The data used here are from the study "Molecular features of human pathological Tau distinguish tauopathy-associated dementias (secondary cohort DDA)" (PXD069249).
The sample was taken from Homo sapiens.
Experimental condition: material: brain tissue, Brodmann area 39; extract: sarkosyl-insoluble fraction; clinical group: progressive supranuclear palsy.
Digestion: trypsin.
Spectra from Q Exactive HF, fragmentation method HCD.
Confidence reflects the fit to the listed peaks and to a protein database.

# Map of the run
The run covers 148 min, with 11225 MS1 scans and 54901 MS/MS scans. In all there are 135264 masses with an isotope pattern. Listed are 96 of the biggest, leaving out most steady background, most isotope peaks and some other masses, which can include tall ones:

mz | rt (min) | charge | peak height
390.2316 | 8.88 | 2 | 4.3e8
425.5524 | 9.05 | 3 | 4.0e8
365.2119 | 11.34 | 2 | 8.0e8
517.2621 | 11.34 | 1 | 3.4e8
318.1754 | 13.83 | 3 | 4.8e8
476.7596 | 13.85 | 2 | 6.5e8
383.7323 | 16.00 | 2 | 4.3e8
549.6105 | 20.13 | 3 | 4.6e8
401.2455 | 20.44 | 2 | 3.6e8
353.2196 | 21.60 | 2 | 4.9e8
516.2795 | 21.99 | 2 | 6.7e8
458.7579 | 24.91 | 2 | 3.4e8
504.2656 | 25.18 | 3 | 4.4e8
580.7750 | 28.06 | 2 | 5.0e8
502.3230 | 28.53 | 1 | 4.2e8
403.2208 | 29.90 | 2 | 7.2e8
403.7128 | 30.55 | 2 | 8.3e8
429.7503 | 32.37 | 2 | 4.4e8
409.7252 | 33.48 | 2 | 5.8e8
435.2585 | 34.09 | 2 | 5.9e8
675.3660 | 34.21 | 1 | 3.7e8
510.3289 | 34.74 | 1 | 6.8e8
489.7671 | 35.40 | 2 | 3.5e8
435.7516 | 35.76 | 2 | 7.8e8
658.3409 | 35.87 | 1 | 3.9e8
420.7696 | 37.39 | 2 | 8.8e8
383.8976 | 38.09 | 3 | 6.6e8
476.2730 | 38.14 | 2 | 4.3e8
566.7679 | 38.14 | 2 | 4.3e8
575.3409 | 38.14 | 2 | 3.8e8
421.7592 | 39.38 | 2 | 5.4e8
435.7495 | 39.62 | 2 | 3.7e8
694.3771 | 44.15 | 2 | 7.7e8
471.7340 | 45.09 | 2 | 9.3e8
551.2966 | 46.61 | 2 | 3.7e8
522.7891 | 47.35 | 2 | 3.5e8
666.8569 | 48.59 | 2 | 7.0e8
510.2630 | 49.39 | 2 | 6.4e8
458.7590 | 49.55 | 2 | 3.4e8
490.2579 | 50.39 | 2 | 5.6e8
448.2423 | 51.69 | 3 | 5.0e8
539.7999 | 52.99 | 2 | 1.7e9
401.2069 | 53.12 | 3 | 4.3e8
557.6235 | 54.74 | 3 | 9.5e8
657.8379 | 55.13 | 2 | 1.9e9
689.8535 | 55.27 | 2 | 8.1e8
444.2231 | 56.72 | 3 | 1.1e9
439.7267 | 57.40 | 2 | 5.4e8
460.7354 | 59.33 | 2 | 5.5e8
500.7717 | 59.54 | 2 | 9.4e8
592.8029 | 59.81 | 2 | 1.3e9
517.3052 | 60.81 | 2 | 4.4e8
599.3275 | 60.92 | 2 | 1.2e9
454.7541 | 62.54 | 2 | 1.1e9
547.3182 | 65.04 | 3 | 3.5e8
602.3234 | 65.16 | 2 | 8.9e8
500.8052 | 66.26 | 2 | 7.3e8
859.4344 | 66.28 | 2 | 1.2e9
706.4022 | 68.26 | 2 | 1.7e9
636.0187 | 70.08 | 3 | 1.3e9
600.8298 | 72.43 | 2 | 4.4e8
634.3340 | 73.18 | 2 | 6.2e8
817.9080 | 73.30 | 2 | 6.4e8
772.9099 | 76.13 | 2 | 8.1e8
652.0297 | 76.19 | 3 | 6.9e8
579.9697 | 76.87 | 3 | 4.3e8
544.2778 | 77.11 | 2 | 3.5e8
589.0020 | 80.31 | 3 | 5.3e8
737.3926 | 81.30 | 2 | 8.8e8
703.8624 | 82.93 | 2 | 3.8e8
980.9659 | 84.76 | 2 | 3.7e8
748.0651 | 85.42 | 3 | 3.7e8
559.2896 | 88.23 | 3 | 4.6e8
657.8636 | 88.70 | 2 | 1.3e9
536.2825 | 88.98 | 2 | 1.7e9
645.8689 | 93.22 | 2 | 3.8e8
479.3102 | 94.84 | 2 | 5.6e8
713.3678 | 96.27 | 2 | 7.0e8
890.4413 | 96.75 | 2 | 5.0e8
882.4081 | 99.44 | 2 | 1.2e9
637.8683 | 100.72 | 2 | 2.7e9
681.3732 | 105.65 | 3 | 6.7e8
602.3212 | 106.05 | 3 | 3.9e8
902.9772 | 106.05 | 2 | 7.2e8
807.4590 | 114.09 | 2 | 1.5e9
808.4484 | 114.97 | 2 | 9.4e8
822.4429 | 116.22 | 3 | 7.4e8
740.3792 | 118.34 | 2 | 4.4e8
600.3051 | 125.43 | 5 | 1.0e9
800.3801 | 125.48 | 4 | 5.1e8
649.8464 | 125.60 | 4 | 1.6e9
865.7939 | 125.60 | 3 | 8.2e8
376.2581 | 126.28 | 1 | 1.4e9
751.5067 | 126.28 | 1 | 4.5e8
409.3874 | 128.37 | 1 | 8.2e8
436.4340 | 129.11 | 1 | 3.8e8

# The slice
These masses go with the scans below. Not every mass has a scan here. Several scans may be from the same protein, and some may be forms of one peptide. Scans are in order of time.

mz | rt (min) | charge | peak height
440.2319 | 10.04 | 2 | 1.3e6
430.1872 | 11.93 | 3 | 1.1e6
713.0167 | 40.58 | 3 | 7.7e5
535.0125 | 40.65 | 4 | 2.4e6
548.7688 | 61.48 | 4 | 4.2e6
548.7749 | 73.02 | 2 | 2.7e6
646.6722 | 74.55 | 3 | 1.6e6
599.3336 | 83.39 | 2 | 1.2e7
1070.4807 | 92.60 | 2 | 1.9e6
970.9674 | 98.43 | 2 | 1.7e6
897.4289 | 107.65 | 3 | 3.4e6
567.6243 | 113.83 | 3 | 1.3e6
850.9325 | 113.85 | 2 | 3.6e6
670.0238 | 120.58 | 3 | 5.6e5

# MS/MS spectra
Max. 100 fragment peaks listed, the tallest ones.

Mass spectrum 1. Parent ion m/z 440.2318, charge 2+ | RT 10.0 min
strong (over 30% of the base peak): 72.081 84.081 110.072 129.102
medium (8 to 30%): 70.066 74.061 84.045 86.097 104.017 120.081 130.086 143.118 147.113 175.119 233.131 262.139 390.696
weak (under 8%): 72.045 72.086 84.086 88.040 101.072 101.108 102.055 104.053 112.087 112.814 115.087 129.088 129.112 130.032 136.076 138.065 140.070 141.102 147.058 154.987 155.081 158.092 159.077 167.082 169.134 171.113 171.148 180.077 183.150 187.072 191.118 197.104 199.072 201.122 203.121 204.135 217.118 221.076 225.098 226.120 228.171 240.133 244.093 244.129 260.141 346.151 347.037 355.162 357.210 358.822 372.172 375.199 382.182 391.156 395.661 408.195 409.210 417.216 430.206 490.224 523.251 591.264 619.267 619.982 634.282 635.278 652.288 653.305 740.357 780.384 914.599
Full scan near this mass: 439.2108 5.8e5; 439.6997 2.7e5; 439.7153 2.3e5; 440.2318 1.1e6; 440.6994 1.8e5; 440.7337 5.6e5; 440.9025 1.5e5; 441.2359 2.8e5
First choice: VKENFDK
Conf.: 99%
Assignments:
72.08  imm(V)
84.05  imm(E-H2O)
84.08  imm(K-NH3)
88.04  imm(D)
101.11  imm(K)
102.06  imm(E)
120.08  imm(F)
129.10  y1-H2O
130.09  y1-NH3
147.11  y1
228.17  b2
244.13  y2-H2O
262.14  y2
357.21  b3
382.18  y6-NH3++
390.70  y6++
409.21  y3
523.25  y4
634.28  y5-H2O
635.28  y5-NH3
652.29  y5
780.38  y6

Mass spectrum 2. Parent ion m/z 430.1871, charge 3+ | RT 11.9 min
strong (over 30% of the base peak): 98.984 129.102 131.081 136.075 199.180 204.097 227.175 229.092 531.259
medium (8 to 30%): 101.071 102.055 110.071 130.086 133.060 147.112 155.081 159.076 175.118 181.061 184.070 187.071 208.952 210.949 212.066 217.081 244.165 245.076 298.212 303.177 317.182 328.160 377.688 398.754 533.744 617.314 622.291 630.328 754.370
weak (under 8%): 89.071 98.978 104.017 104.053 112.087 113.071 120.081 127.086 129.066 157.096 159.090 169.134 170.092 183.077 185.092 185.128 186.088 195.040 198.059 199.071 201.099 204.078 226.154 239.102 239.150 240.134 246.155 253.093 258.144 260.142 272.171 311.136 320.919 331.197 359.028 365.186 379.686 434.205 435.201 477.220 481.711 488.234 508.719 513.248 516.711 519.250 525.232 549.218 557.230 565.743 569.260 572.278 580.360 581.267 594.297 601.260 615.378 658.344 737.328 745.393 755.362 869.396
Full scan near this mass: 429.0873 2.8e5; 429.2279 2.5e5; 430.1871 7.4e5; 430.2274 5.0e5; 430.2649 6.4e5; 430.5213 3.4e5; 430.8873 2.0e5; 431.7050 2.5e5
First choice: SANM(+15.99)DHWQQR
Conf.: 99%
Assignments:
101.07  imm(Q)
104.05  imm(M)
110.07  imm(H)
112.09  imm(R-NH3)
131.08  a2
159.08  b2
159.09  imm(W)
175.12  y1
303.18  y2
377.69  y5++
435.20  y6++
508.72  y7++
533.74  y8-CH4SO++
557.23  y8-NH3++
565.74  y8++
569.26  y9-CH4SO++
601.26  y9++
617.31  y4
754.37  y5
869.40  y6

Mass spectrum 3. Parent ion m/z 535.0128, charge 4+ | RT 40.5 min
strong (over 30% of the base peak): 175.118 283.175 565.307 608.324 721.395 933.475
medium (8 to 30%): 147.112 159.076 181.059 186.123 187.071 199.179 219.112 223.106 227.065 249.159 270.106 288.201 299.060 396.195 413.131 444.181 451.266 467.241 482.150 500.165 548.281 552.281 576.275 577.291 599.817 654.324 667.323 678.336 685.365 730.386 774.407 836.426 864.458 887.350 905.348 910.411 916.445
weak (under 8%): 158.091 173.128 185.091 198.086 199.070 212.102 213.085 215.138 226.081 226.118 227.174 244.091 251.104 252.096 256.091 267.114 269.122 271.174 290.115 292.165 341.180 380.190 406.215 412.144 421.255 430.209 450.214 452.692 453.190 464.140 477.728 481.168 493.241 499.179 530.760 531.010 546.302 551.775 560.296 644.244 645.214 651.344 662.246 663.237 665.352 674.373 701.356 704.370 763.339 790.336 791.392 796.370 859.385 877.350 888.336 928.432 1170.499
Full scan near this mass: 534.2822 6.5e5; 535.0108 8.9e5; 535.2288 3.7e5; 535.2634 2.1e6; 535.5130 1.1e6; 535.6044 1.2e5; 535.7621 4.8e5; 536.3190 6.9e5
First choice: QDGESYKNPGKPDGVNYIR
Conf.: 99%
Assignments:
158.09  y1-NH3
159.08  int(GE-CO)
175.12  y1
185.09  int(PD-CO)
186.12  int(GK)
187.07  int(GE)
212.10  int(NP)
213.09  int(PD)
226.08  b2-H2O
227.07  b2-NH3
244.09  b2
269.12  int(NPG)
270.11  int(PDG)
271.17  y2-NH3
283.18  int(PGK)
288.20  y2
292.17  int(YK)
341.18  int(KPD)
412.14  b4-H2O
413.13  b4-NH3
451.27  y3
452.69  b8-H2O++
467.24  y8++
493.24  int(SYKN)
499.18  b5-H2O
500.17  b5-NH3
548.28  y4-NH3
565.31  y4
599.82  y11-NH3++
608.32  y11++
665.35  y12++
704.37  y6-NH3
721.40  y6
790.34  b7-H2O
836.43  y7
916.45  y8-NH3
933.48  y8

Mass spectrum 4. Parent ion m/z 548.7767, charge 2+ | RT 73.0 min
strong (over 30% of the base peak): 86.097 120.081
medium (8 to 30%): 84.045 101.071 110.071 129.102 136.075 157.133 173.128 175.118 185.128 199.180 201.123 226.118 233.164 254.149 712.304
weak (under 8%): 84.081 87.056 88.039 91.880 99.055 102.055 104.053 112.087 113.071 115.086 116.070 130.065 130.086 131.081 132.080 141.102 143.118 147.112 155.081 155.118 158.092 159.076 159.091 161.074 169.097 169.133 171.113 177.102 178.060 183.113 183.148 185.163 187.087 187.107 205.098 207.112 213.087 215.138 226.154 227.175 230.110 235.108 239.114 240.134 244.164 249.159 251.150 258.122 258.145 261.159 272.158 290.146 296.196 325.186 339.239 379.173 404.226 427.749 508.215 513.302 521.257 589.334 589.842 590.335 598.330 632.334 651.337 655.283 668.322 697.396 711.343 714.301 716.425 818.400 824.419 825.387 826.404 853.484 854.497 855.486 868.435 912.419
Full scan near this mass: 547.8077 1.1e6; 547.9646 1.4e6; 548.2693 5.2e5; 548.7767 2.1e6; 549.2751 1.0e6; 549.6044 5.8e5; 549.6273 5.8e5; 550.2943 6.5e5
First choice: ALSIGFETCR
Conf.: 99%
Assignments:
84.05  imm(E-H2O)
86.10  imm(L/I)
102.06  imm(E)
112.09  imm(R-NH3)
120.08  imm(F)
143.12  int(IG-CO)
157.13  a2
158.09  y1-NH3
171.11  int(IG)
173.13  int(LS-CO)
175.12  y1
177.10  int(GF-CO)
183.11  int(LS-H2O)
185.13  b2
201.12  int(LS)
205.10  int(GF)
240.13  int(SIG-H2O)
244.16  a3
254.15  b3-H2O
258.15  int(SIG)
272.16  b3
379.17  y3
508.22  y4
589.33  b6
655.28  y5
712.30  y6
825.39  y7
912.42  y8

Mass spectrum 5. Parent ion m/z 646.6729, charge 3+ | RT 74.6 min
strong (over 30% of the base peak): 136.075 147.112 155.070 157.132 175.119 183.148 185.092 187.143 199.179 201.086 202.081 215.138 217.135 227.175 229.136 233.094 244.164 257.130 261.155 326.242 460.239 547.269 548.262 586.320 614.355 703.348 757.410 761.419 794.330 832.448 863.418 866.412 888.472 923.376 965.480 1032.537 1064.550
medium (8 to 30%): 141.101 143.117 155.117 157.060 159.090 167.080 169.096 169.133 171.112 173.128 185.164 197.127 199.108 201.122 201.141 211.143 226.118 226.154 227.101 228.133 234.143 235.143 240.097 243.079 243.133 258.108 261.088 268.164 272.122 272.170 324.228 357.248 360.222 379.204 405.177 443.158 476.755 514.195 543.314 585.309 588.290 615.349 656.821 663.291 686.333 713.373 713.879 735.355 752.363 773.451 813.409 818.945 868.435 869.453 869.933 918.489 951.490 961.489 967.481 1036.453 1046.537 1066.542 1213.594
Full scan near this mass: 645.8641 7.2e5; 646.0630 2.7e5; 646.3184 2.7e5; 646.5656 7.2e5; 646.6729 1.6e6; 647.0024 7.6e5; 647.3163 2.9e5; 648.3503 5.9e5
First choice: SNTPILVD(-18.01)GKDVMPEVNK
Conf.: 20%
Close rivals: SNTPILVDGKD(-18.01)VMPEVNK (15%); something unlisted (65%)
The site of the modification is ambiguous.
Assignments, taking the likeliest candidate:
147.11  y1
202.08  b2
261.16  y2
360.22  y3
586.32  y5
713.37  y13++
1213.59  y11

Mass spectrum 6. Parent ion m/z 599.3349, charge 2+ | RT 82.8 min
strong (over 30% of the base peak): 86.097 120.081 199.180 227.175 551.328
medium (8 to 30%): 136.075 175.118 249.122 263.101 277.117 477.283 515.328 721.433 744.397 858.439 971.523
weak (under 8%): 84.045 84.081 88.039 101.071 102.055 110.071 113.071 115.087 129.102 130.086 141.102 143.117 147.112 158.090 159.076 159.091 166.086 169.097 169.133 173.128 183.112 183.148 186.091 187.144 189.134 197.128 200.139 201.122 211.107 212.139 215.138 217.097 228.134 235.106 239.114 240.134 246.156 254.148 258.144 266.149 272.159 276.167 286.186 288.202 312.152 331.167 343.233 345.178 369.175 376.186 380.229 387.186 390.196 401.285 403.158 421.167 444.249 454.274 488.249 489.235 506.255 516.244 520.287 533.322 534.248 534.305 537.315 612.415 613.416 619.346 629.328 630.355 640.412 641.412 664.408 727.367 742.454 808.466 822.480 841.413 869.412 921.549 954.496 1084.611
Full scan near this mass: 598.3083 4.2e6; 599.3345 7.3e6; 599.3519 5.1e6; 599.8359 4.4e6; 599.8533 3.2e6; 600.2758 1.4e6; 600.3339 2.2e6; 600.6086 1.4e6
First choice: EFLNSHLLPK
Conf.: 55%
Close rivals: something unlisted (45%)
Assignments:
84.05  imm(E-H2O)
84.08  imm(K-NH3)
86.10  imm(L/I)
102.06  a1
110.07  imm(H)
120.08  imm(F)
129.10  y1-H2O
130.09  y1-NH3
147.11  y1
249.12  a2
277.12  b2
390.20  b3
808.47  y7
841.41  b7
921.55  y8
954.50  b8

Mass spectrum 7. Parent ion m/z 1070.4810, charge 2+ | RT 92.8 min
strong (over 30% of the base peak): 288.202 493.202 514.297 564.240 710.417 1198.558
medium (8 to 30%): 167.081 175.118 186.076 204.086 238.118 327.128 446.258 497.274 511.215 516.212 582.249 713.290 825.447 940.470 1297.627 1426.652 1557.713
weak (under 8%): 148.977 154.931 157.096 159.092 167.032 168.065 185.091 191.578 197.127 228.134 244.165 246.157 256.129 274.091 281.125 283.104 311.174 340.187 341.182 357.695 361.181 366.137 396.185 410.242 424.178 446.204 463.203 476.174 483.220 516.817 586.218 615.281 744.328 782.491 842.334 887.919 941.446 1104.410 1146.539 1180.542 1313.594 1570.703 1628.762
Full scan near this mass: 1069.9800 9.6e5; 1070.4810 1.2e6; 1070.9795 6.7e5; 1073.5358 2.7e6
First choice: no confident match

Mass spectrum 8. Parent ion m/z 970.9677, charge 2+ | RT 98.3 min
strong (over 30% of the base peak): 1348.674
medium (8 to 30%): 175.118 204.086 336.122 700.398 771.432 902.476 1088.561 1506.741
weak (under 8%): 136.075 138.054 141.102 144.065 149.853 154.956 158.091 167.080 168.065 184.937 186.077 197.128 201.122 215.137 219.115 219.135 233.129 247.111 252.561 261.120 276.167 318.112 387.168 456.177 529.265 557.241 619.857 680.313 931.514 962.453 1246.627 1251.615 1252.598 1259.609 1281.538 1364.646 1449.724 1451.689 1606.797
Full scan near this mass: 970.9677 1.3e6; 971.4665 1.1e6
First choice: STM(+15.99)VGTPYWMAPEVVTR
Conf.: 99%
Assignments:
136.08  imm(Y)
158.09  y1-NH3
175.12  y1
201.12  int(VT)
219.12  int(M(+15.99)V-CO)
247.11  int(M(+15.99)V)
276.17  y2
318.11  b3-H2O
336.12  b3
529.27  b6-CH4SO
700.40  y6
771.43  y7
902.48  y8
962.45  prec-NH3++
1088.56  y9
1251.62  y10
1348.67  y11
1449.72  y12
1506.74  y13

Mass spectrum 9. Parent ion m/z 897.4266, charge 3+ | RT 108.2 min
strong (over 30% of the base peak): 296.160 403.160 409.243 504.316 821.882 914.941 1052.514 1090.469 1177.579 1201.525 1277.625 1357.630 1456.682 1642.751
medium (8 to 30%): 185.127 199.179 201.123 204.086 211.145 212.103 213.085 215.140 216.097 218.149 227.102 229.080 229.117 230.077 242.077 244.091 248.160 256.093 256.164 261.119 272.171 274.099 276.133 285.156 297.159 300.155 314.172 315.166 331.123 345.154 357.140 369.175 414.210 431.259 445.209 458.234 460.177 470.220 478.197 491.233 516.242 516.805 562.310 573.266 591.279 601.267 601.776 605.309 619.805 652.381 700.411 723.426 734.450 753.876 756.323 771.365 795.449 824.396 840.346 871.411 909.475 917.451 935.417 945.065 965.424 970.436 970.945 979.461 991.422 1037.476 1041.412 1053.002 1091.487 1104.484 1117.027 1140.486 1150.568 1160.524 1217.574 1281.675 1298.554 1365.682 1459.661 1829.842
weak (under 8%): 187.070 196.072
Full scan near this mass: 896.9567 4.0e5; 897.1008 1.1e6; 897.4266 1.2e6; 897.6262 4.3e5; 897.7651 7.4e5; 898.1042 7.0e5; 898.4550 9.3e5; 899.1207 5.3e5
First choice: AALDSGAFQ(+0.98)SVWVSTDHDEIENVAK
Conf.: 85%
Close rivals: AALDSGAFQSVWVSTDHDEIENVAK as its M+1 isotope (10%)
Deamidation and a 13C precursor both add about 1 Da.
Assignments, taking the likeliest candidate:
201.12  y2-NH3
216.10  int(SGA)
218.15  y2
256.16  b3
276.13  int(GAF)
285.16  int(NVA)
300.16  int(ALD)
331.12  int(DSGA)
431.26  y4
821.88  y14++
871.41  y15++
914.94  y16++
917.45  y8
970.44  y17-H2O++
970.95  y17-NH3++
979.46  y17++
1037.48  y9-NH3
1053.00  y18++
1117.03  y20++
1160.52  y21++
1357.63  y12
1456.68  y13
1642.75  y14

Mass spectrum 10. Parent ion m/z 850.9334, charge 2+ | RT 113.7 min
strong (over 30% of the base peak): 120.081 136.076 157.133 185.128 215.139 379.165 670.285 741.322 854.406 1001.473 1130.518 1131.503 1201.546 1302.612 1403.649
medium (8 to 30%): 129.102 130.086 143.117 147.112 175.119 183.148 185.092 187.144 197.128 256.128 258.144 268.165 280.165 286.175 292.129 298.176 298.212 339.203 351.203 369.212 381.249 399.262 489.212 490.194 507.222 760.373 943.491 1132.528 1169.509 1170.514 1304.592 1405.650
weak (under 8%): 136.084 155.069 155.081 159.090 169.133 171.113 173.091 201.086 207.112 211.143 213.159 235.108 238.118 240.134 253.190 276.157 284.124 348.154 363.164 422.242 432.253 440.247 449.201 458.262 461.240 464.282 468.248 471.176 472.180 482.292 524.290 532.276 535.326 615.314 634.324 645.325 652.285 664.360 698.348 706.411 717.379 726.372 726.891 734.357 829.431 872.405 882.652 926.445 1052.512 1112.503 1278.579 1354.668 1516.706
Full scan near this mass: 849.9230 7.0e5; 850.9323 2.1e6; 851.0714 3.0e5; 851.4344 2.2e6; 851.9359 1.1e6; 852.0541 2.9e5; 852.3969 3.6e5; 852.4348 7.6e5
First choice: LALTTAEFLAYQCEK
Conf.: 99%
Assignments:
120.08  imm(F)
129.10  y1-H2O
130.09  y1-NH3
136.08  imm(Y)
147.11  y1
155.08  int(TA-H2O)
157.13  a2
173.09  int(TA)
185.13  b2
187.14  int(LT-CO)
197.13  int(LT-H2O)
201.09  int(AE)
207.11  int(AY-CO)
215.14  int(LT)
235.11  int(AY)
258.14  y2-H2O
268.17  int(ALT-H2O)
276.16  y2
286.18  int(ALT)
292.13  int(YQ)
298.21  b3
348.15  int(AEF)
363.16  int(AYQ)
379.17  y3
381.25  b4-H2O
399.26  b4
449.20  int(TAEF)
461.24  int(AEFL)
482.29  b5-H2O
489.21  y4-H2O
490.19  y4-NH3
507.22  y4
670.29  y5
741.32  y6
854.41  y7
1001.47  y8
1112.50  y9-H2O
1130.52  y9
1201.55  y10
1302.61  y11
1403.65  y12

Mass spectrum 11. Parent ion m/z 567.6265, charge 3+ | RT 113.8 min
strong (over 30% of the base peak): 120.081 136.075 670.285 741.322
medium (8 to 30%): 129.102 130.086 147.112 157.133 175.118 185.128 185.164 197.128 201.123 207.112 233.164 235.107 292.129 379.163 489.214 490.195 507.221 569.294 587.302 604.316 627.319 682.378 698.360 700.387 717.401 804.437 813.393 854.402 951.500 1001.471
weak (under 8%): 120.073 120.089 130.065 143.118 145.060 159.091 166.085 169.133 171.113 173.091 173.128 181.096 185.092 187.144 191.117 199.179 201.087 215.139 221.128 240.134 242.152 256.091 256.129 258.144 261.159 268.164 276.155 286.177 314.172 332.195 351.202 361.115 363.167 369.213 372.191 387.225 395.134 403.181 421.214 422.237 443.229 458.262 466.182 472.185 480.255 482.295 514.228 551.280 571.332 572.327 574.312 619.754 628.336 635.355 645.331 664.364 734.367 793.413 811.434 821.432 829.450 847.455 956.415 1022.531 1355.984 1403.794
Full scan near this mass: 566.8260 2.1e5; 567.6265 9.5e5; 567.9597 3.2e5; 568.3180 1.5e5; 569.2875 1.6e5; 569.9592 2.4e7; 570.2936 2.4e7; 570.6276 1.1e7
Same neutral mass as scan 10, in a different charge state and at about the same time. Recurring here: that scan's y1, y2, y3, y4, y5, y6, y7 and y8.
First choice: LALTTAEFLAYQCEK
Conf.: 90%
Assignments:
120.08  imm(F)
129.10  y1-H2O
130.09  y1-NH3
136.08  imm(Y)
147.11  y1
157.13  a2
173.09  int(TA)
185.13  b2
187.14  int(LT-CO)
197.13  int(LT-H2O)
201.09  int(AE)
207.11  int(AY-CO)
215.14  int(LT)
233.16  int(FL-CO)
235.11  int(AY)
258.14  y2-H2O
261.16  int(FL)
268.16  int(ALT-H2O)
276.16  y2
286.18  int(ALT)
292.13  int(YQ)
332.20  int(FLA)
361.12  int(QCE)
363.17  int(AYQ)
379.16  y3
387.23  int(ALTT)
395.13  int(YQC)
403.18  int(TTAE)
482.30  b5-H2O
489.21  y4-H2O
490.20  y4-NH3
507.22  y4
670.29  y5
682.38  b7-H2O
700.39  b7
741.32  y6
829.45  b8-H2O
847.46  b8
854.40  y7
1001.47  y8

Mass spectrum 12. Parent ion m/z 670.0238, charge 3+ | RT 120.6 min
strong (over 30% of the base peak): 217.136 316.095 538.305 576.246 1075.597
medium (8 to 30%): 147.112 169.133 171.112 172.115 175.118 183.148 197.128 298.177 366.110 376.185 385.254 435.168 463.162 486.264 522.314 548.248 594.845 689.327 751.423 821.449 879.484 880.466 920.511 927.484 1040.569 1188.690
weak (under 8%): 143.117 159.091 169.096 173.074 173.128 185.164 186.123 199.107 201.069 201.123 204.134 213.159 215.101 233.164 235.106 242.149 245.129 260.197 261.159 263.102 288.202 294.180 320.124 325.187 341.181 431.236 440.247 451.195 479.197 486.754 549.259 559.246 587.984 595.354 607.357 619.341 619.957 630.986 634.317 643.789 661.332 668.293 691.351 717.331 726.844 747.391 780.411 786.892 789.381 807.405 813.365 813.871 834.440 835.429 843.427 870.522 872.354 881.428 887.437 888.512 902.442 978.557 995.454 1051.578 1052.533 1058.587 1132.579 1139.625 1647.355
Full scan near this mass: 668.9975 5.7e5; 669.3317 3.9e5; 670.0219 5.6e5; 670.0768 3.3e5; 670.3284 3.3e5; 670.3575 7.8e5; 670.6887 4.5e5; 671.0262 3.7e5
First choice: MIPCDFLIPVQTQHPIR
Conf.: 99%
Assignments:
175.12  y1
217.14  a2
245.13  b2
288.20  y2
316.10  int(PCD)
325.19  int(PVQ)
366.11  int(CDF)
376.19  int(DFL)
385.25  y3
431.24  y7-H2O++
440.25  y7++
463.16  int(PCDF)
479.20  int(CDFL)
522.31  y4
538.31  y9++
576.25  int(PCDFL)
594.85  y10++
691.35  int(PVQTQH)
751.42  y6
879.48  y7
978.56  y8
1058.59  y9-NH3
1075.60  y9
1188.69  y10

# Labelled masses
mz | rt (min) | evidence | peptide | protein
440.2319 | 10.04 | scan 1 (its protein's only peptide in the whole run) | VKENFDK | RBP4 (or a close relative) (rests on one peptide)
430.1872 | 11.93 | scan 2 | SANM(+15.99)DHWQQR | MAT2B
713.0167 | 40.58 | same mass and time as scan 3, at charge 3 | QDGESYKNPGKPDGVNYIR | JAM3
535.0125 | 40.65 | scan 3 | QDGESYKNPGKPDGVNYIR | JAM3
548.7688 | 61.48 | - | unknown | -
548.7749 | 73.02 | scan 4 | ALSIGFETCR | CD44
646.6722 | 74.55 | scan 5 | SNTPILVD(-18.01)GKDVMPEVNK (only a guess) | GPI, if the peptide is right
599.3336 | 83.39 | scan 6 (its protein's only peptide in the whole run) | EFLNSHLLPK (uncertain) | NAT2, if the peptide is right (rests on one peptide)
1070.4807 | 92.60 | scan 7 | unknown | -
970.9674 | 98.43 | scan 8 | STM(+15.99)VGTPYWMAPEVVTR | PAK1 (or a close relative)
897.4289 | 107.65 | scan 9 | AALDSGAFQ(+0.98)SVWVSTDHDEIENVAK | CMAS
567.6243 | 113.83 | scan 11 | LALTTAEFLAYQCEK | ATP6V1B2 (or a close relative)
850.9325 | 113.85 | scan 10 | LALTTAEFLAYQCEK | ATP6V1B2 (or a close relative)
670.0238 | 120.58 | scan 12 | MIPCDFLIPVQTQHPIR | GPI